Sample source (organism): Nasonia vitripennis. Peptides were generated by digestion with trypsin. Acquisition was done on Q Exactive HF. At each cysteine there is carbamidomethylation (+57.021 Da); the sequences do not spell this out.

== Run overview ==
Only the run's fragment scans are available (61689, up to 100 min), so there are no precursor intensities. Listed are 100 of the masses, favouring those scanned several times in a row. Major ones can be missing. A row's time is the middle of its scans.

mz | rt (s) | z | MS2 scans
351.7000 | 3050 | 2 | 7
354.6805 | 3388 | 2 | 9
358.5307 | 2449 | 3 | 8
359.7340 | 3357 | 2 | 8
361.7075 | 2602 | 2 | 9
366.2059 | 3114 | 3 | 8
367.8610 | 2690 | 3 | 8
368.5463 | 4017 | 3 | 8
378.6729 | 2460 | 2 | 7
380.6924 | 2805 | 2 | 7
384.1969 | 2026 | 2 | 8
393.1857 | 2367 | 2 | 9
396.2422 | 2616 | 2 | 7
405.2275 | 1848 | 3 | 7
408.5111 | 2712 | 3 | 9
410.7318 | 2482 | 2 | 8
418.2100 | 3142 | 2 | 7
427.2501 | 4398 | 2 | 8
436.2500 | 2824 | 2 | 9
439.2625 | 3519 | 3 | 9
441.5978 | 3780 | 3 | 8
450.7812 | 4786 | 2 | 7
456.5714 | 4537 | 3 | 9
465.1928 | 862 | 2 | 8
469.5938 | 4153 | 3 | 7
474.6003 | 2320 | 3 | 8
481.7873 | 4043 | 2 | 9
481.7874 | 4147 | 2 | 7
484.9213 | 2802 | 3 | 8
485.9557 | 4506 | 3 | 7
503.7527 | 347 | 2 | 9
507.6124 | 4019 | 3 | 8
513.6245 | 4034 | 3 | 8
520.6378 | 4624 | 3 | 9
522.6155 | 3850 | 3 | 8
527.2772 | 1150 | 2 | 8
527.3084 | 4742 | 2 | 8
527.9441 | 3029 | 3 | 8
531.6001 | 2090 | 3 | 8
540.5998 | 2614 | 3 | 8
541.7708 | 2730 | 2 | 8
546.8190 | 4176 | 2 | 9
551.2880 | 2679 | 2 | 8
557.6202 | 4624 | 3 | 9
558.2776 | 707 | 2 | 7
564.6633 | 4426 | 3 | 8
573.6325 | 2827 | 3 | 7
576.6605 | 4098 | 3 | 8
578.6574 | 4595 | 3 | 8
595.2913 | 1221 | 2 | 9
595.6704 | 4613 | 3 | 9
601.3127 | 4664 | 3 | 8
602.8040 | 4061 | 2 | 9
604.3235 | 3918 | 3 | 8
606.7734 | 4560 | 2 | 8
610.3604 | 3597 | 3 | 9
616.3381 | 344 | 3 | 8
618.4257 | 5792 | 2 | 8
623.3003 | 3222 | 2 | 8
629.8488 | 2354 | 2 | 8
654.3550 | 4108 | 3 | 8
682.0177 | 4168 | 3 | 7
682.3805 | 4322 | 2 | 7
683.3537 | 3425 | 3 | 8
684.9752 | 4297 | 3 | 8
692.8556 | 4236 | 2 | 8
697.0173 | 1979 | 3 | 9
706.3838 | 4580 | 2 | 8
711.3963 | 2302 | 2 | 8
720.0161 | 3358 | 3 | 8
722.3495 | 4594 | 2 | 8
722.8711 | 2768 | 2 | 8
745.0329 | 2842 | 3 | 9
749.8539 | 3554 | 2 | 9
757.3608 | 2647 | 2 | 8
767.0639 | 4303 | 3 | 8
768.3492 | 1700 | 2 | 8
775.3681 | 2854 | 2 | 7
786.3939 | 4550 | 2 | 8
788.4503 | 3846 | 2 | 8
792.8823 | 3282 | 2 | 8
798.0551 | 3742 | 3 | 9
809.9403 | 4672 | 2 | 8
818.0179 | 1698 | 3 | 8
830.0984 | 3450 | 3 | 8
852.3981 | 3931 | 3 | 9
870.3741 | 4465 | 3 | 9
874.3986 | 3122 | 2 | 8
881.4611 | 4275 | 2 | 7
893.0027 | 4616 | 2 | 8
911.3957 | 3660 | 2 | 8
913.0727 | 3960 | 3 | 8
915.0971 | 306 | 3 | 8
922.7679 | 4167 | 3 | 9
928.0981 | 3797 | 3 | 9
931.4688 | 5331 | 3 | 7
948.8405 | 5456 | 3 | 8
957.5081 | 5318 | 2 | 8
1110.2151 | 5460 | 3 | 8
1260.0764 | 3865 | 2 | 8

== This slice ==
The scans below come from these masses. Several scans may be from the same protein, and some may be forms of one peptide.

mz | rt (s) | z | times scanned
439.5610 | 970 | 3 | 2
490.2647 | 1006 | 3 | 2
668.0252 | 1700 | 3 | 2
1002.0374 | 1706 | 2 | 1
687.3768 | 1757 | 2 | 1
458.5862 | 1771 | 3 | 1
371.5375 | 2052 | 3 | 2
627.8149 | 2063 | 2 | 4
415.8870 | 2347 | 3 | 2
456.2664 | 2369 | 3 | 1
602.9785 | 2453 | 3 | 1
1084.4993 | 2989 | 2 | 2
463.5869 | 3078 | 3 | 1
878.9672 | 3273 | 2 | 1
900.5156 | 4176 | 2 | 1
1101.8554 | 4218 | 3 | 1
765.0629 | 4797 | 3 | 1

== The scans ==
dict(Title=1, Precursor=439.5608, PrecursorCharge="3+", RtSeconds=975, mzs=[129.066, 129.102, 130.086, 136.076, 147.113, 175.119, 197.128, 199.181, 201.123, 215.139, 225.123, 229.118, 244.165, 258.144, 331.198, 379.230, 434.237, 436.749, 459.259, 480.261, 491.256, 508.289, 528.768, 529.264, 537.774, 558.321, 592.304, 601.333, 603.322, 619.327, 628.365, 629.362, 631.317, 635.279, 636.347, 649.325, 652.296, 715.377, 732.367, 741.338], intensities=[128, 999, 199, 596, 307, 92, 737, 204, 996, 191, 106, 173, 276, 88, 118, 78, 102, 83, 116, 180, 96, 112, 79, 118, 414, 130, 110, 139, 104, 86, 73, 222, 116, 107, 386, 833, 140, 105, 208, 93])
Peaks accounted for: 147.113 (y1+ +K); 244.165 (y2+ +P); 331.198 (y3+ +S); 459.259 (y4+ +Q); 558.321 (y5+ +V); 629.362 (y6+ +A); 379.230 (y7++ +K); 436.749 (y8++ +D); 480.261 (y9++ +S); 537.774 (y10++ +D); 129.102 (y1-H2O+); 130.086 (y1-NH3+); 528.768 (y10-H2O++); 529.264 (y10-NH3++); 225.123 (b2-H2O+); 741.338 (b7-H2O+); 215.139 (a2+)
Peptide matches:
#1 EIDSDKAVQSPK, probability 0.99

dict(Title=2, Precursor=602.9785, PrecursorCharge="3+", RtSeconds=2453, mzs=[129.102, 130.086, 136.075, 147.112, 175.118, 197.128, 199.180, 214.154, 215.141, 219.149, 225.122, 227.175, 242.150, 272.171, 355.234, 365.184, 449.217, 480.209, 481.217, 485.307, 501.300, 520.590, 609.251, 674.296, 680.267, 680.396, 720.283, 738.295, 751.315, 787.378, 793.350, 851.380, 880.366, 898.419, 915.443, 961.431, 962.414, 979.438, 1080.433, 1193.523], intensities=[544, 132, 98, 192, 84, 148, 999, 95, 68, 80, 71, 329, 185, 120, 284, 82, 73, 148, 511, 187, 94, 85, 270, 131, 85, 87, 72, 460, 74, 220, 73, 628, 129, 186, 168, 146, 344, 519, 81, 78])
Peaks accounted for: 147.112 (y1+ +K); 485.307 (y5+); 751.315 (b6+); 880.366 (b7+ +E); 1080.433 (b9+ +AE); 1193.523 (b10+ +L); 129.102 (y1-H2O+); 130.086 (y1-NH3+); 355.234 (y7-NH3++)
Peptide matches:
#1 TCRDFAEAELKPIAGK picked at isotope +1, probability 0.90

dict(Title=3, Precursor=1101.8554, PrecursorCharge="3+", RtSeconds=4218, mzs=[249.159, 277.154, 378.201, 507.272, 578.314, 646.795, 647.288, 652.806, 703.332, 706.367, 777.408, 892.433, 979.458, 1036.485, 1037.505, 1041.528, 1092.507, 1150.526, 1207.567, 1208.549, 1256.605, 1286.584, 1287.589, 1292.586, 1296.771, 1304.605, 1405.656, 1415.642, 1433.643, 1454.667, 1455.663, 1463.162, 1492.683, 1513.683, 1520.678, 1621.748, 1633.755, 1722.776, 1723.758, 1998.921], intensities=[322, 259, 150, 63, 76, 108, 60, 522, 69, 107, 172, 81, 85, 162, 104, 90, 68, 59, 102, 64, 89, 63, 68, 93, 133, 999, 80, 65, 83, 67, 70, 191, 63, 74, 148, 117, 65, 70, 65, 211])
Peaks accounted for: 507.272 (y5+); 578.314 (y6+ +A); 706.367 (y8+ +GA); 777.408 (y9+ +A); 892.433 (y10+ +D); 1036.485 (y12+ +GS); 1150.526 (y13+ +N); 1207.567 (y14+ +G); 1304.605 (y15+ +P); 652.806 (y15++); 1433.643 (y16+ +E); 1520.678 (y17+ +S); 1633.755 (y18+ +L); 1463.162 (y30++); 1513.683 (y31++ +T); 277.154 (b2+ +YI); 378.201 (b3+ +T); 979.458 (b9+); 1998.921 (b18+); 1492.683 (b30++); 1286.584 (y15-H2O+); 1287.589 (y15-NH3+); 1415.642 (y16-H2O+); 1405.656 (y29-H2O++); 1454.667 (y30-NH3++); 249.159 (a2+)
Peptide matches:
#1 YITPFANGDRVGCFALSEPGNGSDAGAASTTAK picked at isotope +1, probability 0.99

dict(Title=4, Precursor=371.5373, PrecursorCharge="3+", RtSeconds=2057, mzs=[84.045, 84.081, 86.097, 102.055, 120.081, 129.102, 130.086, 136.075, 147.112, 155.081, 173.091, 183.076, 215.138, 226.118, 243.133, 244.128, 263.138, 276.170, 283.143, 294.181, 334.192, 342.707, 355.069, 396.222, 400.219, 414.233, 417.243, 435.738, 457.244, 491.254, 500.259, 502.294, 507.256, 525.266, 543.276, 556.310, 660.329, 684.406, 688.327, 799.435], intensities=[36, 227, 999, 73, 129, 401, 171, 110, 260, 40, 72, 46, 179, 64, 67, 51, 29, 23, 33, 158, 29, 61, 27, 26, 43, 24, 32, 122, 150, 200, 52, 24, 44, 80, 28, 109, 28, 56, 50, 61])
Peaks accounted for: 147.112 (y1+ +K); 294.181 (y2+ +F); 457.244 (y3+ +Y); 556.310 (y4+ +V); 684.406 (y5+ +K); 342.707 (y5++); 799.435 (y6+ +D); 400.219 (y6++); 435.738 (y7++ +A); 500.259 (y8++ +E); 243.133 (b2+ +IE); 129.102 (y1-H2O+); 130.086 (y1-NH3+); 276.170 (y2-H2O+); 334.192 (y5-NH3++); 491.254 (y8-H2O++); 215.138 (a2+); 244.128 (DK internal); 263.138 (VY internal); 414.233 (ADKV internal); 84.045 (imm. E-H2O); 84.081 (imm. K-NH3); 86.097 (imm. L/I); 102.055 (imm. E); 120.081 (imm. F); 136.075 (imm. Y)
Peptide matches:
#1 IEADKVYFK, probability 0.99

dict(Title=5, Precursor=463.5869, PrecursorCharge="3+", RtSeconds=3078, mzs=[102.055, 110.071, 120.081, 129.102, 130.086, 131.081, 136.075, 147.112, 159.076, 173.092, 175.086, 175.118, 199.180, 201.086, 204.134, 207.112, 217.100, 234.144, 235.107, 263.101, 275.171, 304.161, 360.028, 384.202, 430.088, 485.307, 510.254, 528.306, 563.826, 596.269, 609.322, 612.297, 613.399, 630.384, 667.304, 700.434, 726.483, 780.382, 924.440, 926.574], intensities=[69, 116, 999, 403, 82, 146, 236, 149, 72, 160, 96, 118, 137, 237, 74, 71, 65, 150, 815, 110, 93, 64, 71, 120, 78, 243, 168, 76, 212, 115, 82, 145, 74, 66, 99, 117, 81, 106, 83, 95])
Peaks accounted for: 147.112 (y1+ +K); 204.134 (y2+ +G); 275.171 (y3+ +A); 485.307 (y5+ +PI); 613.399 (y6+ +K); 726.483 (y7+ +L); 528.306 (y10++ +EAE); 563.826 (y11++ +A); 263.101 (b2+ +DF); 129.102 (y1-H2O+); 130.086 (y1-NH3+); 235.107 (a2+); 173.092 (AE-CO internal); 201.086 (AE internal); 102.055 (imm. E); 120.081 (imm. F)
Peptide matches:
#1 DFAEAELKPIAGK, probability 0.99
Apparently also in the isolation window: FVHPMPAVFESK (3+, m/z 463.57): 234.144 (y2+); 384.202 (b3+); 510.254 (y4+); 609.322 (y5+); 612.297 (b5+); 780.382 (b7+)

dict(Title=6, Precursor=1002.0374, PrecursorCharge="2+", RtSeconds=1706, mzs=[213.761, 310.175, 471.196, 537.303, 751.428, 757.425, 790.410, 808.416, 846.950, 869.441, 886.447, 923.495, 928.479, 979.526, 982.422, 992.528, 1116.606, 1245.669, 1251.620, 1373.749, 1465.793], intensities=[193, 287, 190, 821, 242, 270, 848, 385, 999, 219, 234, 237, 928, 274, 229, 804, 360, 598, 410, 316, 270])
Peaks accounted for: 310.175 (y2+ +YK); 537.303 (y4+ +NL); 751.428 (y6+ +TI); 1116.606 (y9+ +HEV); 1245.669 (y10+ +E); 1373.749 (y11+ +K); 923.495 (y16++); 757.425 (b8+); 886.447 (b9+ +E); 1251.620 (b12+ +HEV); 1465.793 (b14+ +TI); 790.410 (b15++ +N); 846.950 (b16++ +L); 928.479 (b17++ +Y); 869.441 (b9-NH3+); 992.528 (precursor-H2O++)
Peptide matches:
#1 GVGGTEKKEHEVTINLYK picked at isotope +1, probability 0.99

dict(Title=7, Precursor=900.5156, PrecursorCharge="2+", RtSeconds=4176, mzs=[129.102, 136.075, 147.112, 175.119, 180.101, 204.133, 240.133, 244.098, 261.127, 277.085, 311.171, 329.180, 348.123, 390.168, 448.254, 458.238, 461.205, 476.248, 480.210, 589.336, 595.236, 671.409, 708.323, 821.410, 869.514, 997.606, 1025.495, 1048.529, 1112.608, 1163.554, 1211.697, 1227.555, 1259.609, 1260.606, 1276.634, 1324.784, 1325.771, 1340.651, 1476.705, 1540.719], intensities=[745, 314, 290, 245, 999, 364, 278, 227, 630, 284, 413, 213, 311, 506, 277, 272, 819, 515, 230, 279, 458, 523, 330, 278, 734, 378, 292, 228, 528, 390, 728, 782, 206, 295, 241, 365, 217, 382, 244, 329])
Peaks accounted for: 147.112 (y1+ +K); 204.133 (y2+ +G); 671.409 (y7+); 869.514 (y9+ +PT); 997.606 (y10+ +K); 1211.697 (y12+ +VD); 1324.784 (y13+ +I); 329.180 (b4+); 476.248 (b5+ +F); 589.336 (b6+ +I); 129.102 (y1-H2O+); 240.133 (b3-H2O+); 311.171 (b4-H2O+); 458.238 (b5-H2O+); 1112.608 (b11-NH3+); 448.254 (a5+)
Peptide matches:
#1 GISAFIVDKPTPGLSLGK, probability 0.90
Apparently also in the isolation window: IM[Oxidation]EAIDSGFIIDEM[Oxidation]GK (2+, m/z 900.92): 261.127 (b2+); 390.168 (b3+); 461.205 (b4+); 480.210 (y4+); 595.236 (y5+); 708.323 (y6+); 821.410 (y7+); 1025.495 (y9+); 1227.555 (y11+); 1540.719 (y14+)

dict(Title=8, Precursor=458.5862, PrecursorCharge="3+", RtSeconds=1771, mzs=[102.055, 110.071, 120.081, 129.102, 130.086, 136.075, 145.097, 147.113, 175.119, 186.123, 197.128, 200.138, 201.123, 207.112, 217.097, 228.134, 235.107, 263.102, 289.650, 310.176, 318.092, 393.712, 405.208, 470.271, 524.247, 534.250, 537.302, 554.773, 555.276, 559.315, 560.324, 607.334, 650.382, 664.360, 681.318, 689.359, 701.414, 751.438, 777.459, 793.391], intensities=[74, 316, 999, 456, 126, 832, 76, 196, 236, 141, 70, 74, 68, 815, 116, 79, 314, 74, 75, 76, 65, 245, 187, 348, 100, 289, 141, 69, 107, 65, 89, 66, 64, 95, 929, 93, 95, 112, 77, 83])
Peaks accounted for: 147.113 (y1+ +K); 310.176 (y2+ +Y); 537.302 (y4+ +NL); 650.382 (y5+ +I); 751.438 (y6+ +T); 524.247 (b4+); 129.102 (y1-H2O+); 130.086 (y1-NH3+); 102.055 (imm. E); 110.071 (imm. H); 136.075 (imm. Y)
Peptide matches:
#1 KEHEVTINLYK, probability 0.99

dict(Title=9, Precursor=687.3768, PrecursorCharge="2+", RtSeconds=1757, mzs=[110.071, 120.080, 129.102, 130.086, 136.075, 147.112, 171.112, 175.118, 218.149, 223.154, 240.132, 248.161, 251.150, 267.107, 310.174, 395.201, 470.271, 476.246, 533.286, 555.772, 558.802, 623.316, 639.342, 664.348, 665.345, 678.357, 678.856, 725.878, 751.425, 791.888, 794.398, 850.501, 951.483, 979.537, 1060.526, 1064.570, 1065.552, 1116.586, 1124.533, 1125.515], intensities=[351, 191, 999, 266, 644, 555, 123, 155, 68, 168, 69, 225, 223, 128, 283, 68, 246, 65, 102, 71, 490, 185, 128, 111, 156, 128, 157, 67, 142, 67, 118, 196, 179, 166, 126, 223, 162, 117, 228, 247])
Same neutral mass as scan 8, at another charge and at about the same time. Shared peaks include that scan's y1+, y2+ and y6+.
Peaks accounted for: 147.112 (y1+ +K); 310.174 (y2+ +Y); 751.425 (y6+); 850.501 (y7+ +V); 979.537 (y8+ +E); 1116.586 (y9+ +H); 558.802 (y9++); 395.201 (b3+ +KEH); 623.316 (b5+ +EV); 951.483 (b8+ +TIN); 476.246 (b8++); 1064.570 (b9+ +L); 129.102 (y1-H2O+); 130.086 (y1-NH3+); 240.132 (b2-H2O+); 678.357 (precursor-H2O++); 678.856 (precursor-NH3++); 267.107 (EH internal); 110.071 (imm. H); 136.075 (imm. Y)
Peptide matches:
#1 KEHEVTINLYK, probability 0.99

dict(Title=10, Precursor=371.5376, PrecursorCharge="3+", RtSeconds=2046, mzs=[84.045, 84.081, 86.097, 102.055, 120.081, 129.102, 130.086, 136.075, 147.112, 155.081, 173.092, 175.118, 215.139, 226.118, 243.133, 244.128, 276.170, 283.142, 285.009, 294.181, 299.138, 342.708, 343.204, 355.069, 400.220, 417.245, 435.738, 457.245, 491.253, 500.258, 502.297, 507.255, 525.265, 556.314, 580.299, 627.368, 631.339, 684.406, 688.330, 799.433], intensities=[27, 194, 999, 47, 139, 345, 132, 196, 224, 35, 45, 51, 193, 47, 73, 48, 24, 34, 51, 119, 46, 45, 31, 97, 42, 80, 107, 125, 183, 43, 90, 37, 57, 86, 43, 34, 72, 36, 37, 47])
Same precursor as scan 4 and at about the same time. Recurring here: that scan's y3+, y4+, y5+, y5++, y6+, y6++, y7++ and y8++.
Peaks accounted for: 147.112 (y1+ +K); 294.181 (y2+ +F); 457.245 (y3+ +Y); 556.314 (y4+ +V); 684.406 (y5+ +K); 342.708 (y5++); 799.433 (y6+ +D); 400.220 (y6++); 435.738 (y7++ +A); 500.258 (y8++ +E); 243.133 (b2+ +IE); 129.102 (y1-H2O+); 130.086 (y1-NH3+); 276.170 (y2-H2O+); 491.253 (y8-H2O++); 215.139 (a2+); 244.128 (DK internal); 84.045 (imm. E-H2O); 84.081 (imm. K-NH3); 86.097 (imm. L/I); 102.055 (imm. E); 120.081 (imm. F); 136.075 (imm. Y)
Peptide matches:
#1 IEADKVYFK, probability 0.99

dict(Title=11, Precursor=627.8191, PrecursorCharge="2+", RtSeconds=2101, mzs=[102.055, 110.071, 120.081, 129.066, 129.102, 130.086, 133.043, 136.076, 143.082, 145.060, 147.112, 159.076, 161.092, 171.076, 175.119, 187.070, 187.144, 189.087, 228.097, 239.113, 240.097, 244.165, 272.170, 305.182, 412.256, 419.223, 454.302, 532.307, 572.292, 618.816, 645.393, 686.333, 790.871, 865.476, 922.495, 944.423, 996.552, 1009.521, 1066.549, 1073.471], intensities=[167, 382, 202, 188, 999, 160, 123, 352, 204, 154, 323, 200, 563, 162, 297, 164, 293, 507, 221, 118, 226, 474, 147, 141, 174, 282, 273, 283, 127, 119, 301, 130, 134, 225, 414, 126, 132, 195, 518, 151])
Peaks accounted for: 147.112 (y1+ +K); 305.182 (y3+ +GT); 419.223 (y4+ +N); 532.307 (y5+ +L); 645.393 (y6+ +L); 865.476 (y8+ +GY); 922.495 (y9+ +G); 1009.521 (y10+ +S); 1066.549 (y11+ +G); 189.087 (b2+ +TS); 129.102 (y1-H2O+); 130.086 (y1-NH3+); 171.076 (b2-H2O+); 228.097 (b3-H2O+); 161.092 (a2+); 618.816 (precursor-H2O++); 145.060 (SG internal); 159.076 (GT internal); 136.076 (imm. Y)
Peptide matches:
#1 TSGSGGYLLNGTK, probability 0.99

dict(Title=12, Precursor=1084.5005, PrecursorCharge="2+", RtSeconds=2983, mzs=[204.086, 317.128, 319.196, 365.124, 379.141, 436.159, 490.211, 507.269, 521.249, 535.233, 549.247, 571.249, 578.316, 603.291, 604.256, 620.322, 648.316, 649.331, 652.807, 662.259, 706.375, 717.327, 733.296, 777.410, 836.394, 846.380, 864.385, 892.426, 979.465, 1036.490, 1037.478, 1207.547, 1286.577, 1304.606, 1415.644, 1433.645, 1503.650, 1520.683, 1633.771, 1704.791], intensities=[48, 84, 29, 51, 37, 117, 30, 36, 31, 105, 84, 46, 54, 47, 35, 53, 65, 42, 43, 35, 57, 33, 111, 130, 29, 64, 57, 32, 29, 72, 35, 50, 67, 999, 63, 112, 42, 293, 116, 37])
Peaks accounted for: 319.196 (y3+ +TAK); 507.269 (y5+ +ST); 578.316 (y6+ +A); 706.375 (y8+ +GA); 777.410 (y9+ +A); 892.426 (y10+ +D); 979.465 (y11+ +S); 1036.490 (y12+ +G); 1207.547 (y14+ +GN); 1304.606 (y15+ +P); 652.807 (y15++); 1433.645 (y16+ +E); 717.327 (y16++); 1520.683 (y17+ +S); 1633.771 (y18+ +L); 1704.791 (y19+ +A); 317.128 (b3+ +VGC); 535.233 (b5+ +FA); 648.316 (b6+ +L); 864.385 (b8+ +SE); 1286.577 (y15-H2O+); 1415.644 (y16-H2O+); 1503.650 (y17-NH3+); 846.380 (b8-H2O+); 620.322 (a6+); 836.394 (a8+); 365.124 (GCF internal); 379.141 (CFA internal)
Peptide matches:
#1 VGCFALSEPGNGSDAGAASTTAK, probability 0.99

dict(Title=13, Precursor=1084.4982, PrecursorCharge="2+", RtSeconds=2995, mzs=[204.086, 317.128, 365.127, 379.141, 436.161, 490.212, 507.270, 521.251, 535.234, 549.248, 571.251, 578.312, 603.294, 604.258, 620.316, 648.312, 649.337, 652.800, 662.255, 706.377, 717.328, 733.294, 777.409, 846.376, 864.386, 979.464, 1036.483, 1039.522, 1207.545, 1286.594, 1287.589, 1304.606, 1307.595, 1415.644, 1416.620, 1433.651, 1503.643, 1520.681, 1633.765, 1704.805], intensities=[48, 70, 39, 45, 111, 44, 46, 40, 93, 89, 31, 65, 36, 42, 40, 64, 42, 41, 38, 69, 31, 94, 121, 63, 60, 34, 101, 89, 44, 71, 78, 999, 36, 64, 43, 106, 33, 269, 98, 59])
The same precursor as scan 12 and at about the same time. Recurring here: scan 12's y14+, y15+, y15++, y16+, y16++, y17+, y18+ and y19+.
Peaks accounted for: 507.270 (y5+); 578.312 (y6+ +A); 706.377 (y8+ +GA); 777.409 (y9+ +A); 979.464 (y11+ +SD); 1036.483 (y12+ +G); 1207.545 (y14+ +GN); 1304.606 (y15+ +P); 652.800 (y15++); 1433.651 (y16+ +E); 717.328 (y16++); 1520.681 (y17+ +S); 1633.765 (y18+ +L); 1704.805 (y19+ +A); 317.128 (b3+ +VGC); 535.234 (b5+ +FA); 648.312 (b6+ +L); 864.386 (b8+ +SE); 1286.594 (y15-H2O+); 1287.589 (y15-NH3+); 1415.644 (y16-H2O+); 1416.620 (y16-NH3+); 1503.643 (y17-NH3+); 846.376 (b8-H2O+); 365.127 (GCF internal); 379.141 (CFA internal)
Peptide matches:
#1 VGCFALSEPGNGSDAGAASTTAK, probability 0.99

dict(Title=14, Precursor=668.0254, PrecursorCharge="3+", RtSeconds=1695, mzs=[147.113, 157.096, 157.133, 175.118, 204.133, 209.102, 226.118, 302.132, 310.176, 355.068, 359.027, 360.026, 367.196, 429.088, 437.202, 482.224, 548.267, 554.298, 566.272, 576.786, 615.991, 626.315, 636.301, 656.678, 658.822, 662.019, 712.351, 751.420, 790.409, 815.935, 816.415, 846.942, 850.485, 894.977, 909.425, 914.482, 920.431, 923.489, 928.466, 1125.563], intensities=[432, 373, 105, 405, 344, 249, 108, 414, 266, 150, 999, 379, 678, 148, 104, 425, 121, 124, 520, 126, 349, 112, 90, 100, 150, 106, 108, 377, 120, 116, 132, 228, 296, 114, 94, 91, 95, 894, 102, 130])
Relative to scan 9, this peptide measures about 628.32 Da heavier. Recurring here: that scan's y1+, y2+ and y6+. Shifted by that mass, divided by the ion's charge: that scan's b8++ to 790.409 (b15++ here).
Peaks accounted for: 147.113 (y1+ +K); 310.176 (y2+ +Y); 751.420 (y6+); 815.935 (y13++); 894.977 (y15++ +GT); 923.489 (y16++ +G); 615.991 (y16+++); 157.096 (b2+ +GV); 576.786 (b11++); 626.315 (b12++ +V); 790.409 (b15++ +TIN); 846.942 (b16++ +L); 928.466 (b17++ +Y); 914.482 (y16-H2O++); 662.019 (precursor-H2O+++)
Peptide matches:
#1 GVGGTEKKEHEVTINLYK, probability 0.90

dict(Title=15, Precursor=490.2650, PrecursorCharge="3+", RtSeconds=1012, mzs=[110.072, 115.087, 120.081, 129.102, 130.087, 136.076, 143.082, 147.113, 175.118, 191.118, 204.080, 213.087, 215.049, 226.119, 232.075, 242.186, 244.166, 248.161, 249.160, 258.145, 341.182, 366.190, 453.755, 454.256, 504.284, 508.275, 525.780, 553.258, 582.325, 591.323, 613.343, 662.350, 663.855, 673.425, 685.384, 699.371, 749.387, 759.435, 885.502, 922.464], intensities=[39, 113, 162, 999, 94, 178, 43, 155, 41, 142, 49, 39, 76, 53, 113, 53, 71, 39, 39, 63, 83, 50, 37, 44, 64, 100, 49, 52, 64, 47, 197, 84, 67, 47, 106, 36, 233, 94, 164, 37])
Peaks accounted for: 147.113 (y1+ +K); 248.161 (y2+ +T); 508.275 (y4+ +PY); 922.464 (y8+); 525.780 (y9++ +K); 582.325 (y10++ +L); 663.855 (y11++ +Y); 699.371 (y12++ +A); 143.082 (b2+ +AA); 662.350 (b6+); 129.102 (y1-H2O+); 130.087 (y1-NH3+); 115.087 (a2+); 136.076 (imm. Y)
Peptide matches:
#1 AAYLKDNGKPYTK, probability 0.99

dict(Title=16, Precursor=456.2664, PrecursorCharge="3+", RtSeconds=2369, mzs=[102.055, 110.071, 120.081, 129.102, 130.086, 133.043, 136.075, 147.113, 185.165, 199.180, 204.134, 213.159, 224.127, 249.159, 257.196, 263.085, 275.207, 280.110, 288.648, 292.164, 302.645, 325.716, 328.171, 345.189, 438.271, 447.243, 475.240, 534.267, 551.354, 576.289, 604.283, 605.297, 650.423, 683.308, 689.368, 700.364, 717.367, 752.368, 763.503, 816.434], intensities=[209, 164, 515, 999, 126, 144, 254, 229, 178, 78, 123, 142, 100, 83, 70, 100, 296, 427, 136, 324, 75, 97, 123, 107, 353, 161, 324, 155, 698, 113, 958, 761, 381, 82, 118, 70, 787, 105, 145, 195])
Peaks accounted for: 147.113 (y1+ +K); 275.207 (y2+ +K); 438.271 (y3+ +Y); 551.354 (y4+ +L); 650.423 (y5+ +V); 325.716 (y5++); 763.503 (y6+ +L); 328.171 (b3+ +GRN); 475.240 (b4+ +F); 604.283 (b5+ +E); 302.645 (b5++); 717.367 (b6+ +L); 816.434 (b7+ +V); 129.102 (y1-H2O+); 130.086 (y1-NH3+); 257.196 (y2-H2O+); 447.243 (a4+); 576.289 (a5+); 689.368 (a6+); 185.165 (LV-CO internal); 213.159 (LV internal); 292.164 (YK internal); 102.055 (imm. E); 120.081 (imm. F); 136.075 (imm. Y)
Peptide matches:
#1 GRNFELVLYKK, probability 0.99

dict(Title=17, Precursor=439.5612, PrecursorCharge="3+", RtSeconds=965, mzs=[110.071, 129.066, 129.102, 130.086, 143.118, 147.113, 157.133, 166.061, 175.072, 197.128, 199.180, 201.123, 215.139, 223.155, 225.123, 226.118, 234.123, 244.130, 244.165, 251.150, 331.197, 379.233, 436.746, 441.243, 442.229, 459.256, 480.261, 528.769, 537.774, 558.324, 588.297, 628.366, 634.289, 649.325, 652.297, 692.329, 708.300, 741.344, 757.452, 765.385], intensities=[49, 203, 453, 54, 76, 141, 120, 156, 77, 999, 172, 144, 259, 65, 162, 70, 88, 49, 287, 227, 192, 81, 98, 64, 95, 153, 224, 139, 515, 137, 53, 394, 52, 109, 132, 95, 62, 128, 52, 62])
The same precursor as scan 1 and at about the same time. Shared peaks include scan 1's y2+, y3+, y4+, y5+, y7++, y8++, y9++ and y10++.
Peaks accounted for: 147.113 (y1+ +K); 244.165 (y2+ +P); 331.197 (y3+ +S); 459.256 (y4+ +Q); 558.324 (y5+ +V); 757.452 (y7+ +KA); 379.233 (y7++); 436.746 (y8++ +D); 480.261 (y9++ +S); 537.774 (y10++ +D); 129.102 (y1-H2O+); 130.086 (y1-NH3+); 441.243 (y4-H2O+); 442.229 (y4-NH3+); 528.769 (y10-H2O++); 225.123 (b2-H2O+); 741.344 (b7-H2O+); 215.139 (a2+); 244.130 (DK internal)
Peptide matches:
#1 EIDSDKAVQSPK, probability 0.99

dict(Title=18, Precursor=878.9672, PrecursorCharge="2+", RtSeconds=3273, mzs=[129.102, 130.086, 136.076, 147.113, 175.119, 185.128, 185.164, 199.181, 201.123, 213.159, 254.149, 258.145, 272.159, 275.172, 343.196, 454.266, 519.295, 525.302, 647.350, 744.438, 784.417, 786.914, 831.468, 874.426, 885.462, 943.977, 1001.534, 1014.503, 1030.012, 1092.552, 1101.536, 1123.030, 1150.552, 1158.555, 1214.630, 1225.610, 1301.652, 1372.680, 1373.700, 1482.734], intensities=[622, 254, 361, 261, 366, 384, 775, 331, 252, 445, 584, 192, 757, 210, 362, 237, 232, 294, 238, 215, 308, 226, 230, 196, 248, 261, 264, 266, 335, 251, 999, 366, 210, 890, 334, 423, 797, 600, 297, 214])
Peaks accounted for: 147.113 (y1+ +K); 275.172 (y2+ +Q); 519.295 (y4+ +ML); 647.350 (y5+ +Q); 784.417 (y6+ +H); 885.462 (y7+ +T); 1014.503 (y8+ +E); 1101.536 (y9+ +S); 1214.630 (y10+ +L); 1301.652 (y11+ +S); 1372.680 (y12+ +A); 786.914 (y14++ +SL); 185.128 (b2+ +IA); 272.159 (b3+ +S); 1482.734 (b14+); 129.102 (y1-H2O+); 130.086 (y1-NH3+); 258.145 (y2-NH3+); 254.149 (b3-H2O+); 525.302 (b6-H2O+); 1092.552 (b11-H2O+); 201.123 (SL internal); 343.196 (ASLA internal)
Peptide matches:
#1 IASLASLSETHQMLQK, probability 0.99

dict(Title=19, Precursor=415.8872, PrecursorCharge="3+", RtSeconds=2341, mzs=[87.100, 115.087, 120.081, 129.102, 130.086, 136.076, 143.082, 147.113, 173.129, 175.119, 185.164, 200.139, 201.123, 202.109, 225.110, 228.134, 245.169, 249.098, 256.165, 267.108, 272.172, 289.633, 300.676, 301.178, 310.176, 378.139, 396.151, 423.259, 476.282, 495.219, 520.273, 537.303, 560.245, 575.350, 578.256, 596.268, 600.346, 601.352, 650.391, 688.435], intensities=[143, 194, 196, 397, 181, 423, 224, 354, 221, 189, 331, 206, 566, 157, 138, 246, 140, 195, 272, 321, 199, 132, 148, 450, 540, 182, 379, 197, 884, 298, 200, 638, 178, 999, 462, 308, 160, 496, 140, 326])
Compared with scan 8, the neutral mass is about 128.10 Da lighter. Shared peaks include that scan's y1+, y2+, y4+ and y5+. Moved by the same mass: scan 8's b4+ to 396.151 (b3+ here).
Peaks accounted for: 147.113 (y1+ +K); 310.176 (y2+ +Y); 423.259 (y3+ +L); 537.303 (y4+ +N); 650.391 (y5+ +I); 267.108 (b2+ +EH); 396.151 (b3+ +E); 495.219 (b4+ +V); 596.268 (b5+ +T); 129.102 (y1-H2O+); 130.086 (y1-NH3+); 520.273 (y4-NH3+); 249.098 (b2-H2O+); 378.139 (b3-H2O+); 578.256 (b5-H2O+); 289.633 (b5-H2O++); 136.076 (imm. Y)
Peptide matches:
#1 EHEVTINLYK, probability 0.99

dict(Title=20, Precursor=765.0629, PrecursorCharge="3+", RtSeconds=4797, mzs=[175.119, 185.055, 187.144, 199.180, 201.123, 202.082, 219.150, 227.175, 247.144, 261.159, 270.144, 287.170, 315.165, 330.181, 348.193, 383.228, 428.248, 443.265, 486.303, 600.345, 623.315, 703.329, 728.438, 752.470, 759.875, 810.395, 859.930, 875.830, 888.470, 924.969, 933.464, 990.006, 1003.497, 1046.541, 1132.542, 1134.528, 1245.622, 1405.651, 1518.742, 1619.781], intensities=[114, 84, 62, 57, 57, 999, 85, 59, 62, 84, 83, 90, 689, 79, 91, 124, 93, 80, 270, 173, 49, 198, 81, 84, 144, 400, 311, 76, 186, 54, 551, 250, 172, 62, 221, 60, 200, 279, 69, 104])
Peaks accounted for: 175.119 (y1+ +R); 486.303 (y4+ +PTI); 600.345 (y5+ +N); 728.438 (y6+ +K); 888.470 (y7+ +C); 1003.497 (y8+ +D); 1132.542 (y9+ +E); 1245.622 (y10+ +L); 623.315 (y10++); 1405.651 (y11+ +C); 703.329 (y11++); 1518.742 (y12+ +I); 759.875 (y12++); 1619.781 (y13+ +T); 810.395 (y13++); 859.930 (y14++ +V); 933.464 (y15++ +F); 990.006 (y16++ +L); 1046.541 (y17++ +L); 202.082 (b2+ +SN); 315.165 (b3+ +L); 428.248 (b4+ +L); 185.055 (b2-NH3+); 287.170 (a3+); 199.180 (LL-CO internal); 201.123 (VT internal); 219.150 (FV-CO internal); 227.175 (LL internal); 247.144 (FV internal); 261.159 (LF internal); 330.181 (FVT-H2O internal); 348.193 (FVT internal)
Peptide matches:
#1 SNLLFVTICLEDCKNPTIR, probability 0.99

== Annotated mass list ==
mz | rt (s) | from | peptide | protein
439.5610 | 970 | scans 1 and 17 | EIDSDKAVQSPK | CS domain-containing protein (A0A7M7QHC0)
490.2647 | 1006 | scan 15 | AAYLKDNGKPYTK | Short-chain specific acyl-CoA dehydrogenase, mitochondrial (A0A7M6UVL9)
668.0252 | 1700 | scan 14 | GVGGTEKKEHEVTINLYK | CS domain-containing protein (A0A7M7QHC0)
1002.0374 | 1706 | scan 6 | GVGGTEKKEHEVTINLYK picked at isotope +1 | CS domain-containing protein (A0A7M7QHC0)
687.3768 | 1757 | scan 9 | KEHEVTINLYK | CS domain-containing protein (A0A7M7QHC0)
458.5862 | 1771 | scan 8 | KEHEVTINLYK | CS domain-containing protein (A0A7M7QHC0)
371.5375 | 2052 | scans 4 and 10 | IEADKVYFK | CS domain-containing protein (A0A7M7QHC0)
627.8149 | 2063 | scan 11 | TSGSGGYLLNGTK | Short-chain specific acyl-CoA dehydrogenase, mitochondrial (A0A7M6UVL9)
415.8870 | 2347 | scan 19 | EHEVTINLYK | CS domain-containing protein (A0A7M7QHC0)
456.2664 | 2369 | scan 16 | GRNFELVLYKK | CS domain-containing protein (A0A7M7QHC0)
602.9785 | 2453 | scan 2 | TCRDFAEAELKPIAGK picked at isotope +1 | Short-chain specific acyl-CoA dehydrogenase, mitochondrial (A0A7M6UVL9)
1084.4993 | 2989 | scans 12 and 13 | VGCFALSEPGNGSDAGAASTTAK | Short-chain specific acyl-CoA dehydrogenase, mitochondrial (A0A7M6UVL9)
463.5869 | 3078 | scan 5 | DFAEAELKPIAGK | Short-chain specific acyl-CoA dehydrogenase, mitochondrial (A0A7M6UVL9)
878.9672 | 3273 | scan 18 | IASLASLSETHQMLQK | Short-chain specific acyl-CoA dehydrogenase, mitochondrial (A0A7M6UVL9)
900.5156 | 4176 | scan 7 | GISAFIVDKPTPGLSLGK | Short-chain specific acyl-CoA dehydrogenase, mitochondrial (A0A7M6UVL9)
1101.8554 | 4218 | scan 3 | YITPFANGDRVGCFALSEPGNGSDAGAASTTAK picked at isotope +1 | Short-chain specific acyl-CoA dehydrogenase, mitochondrial (A0A7M6UVL9)
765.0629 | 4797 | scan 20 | SNLLFVTICLEDCKNPTIR | CS domain-containing protein (A0A7M7QHC0)

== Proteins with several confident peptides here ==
- Scans 1, 4, 6, 8, 9, 10, 14, 16, 17, 19 and 20: 7 peptides of CS domain-containing protein (100114871, A0A7M7QHC0). These scans cover residues 19-87 of its 179 residues.
- Scans 2, 3, 5, 7, 11, 12, 13, 15 and 18: 8 peptides of Short-chain specific acyl-CoA dehydrogenase, mitochondrial (A0A7M6UVL9). These scans cover residues 17-48, 128-173, 199-216 and 321-333 of its 402 residues.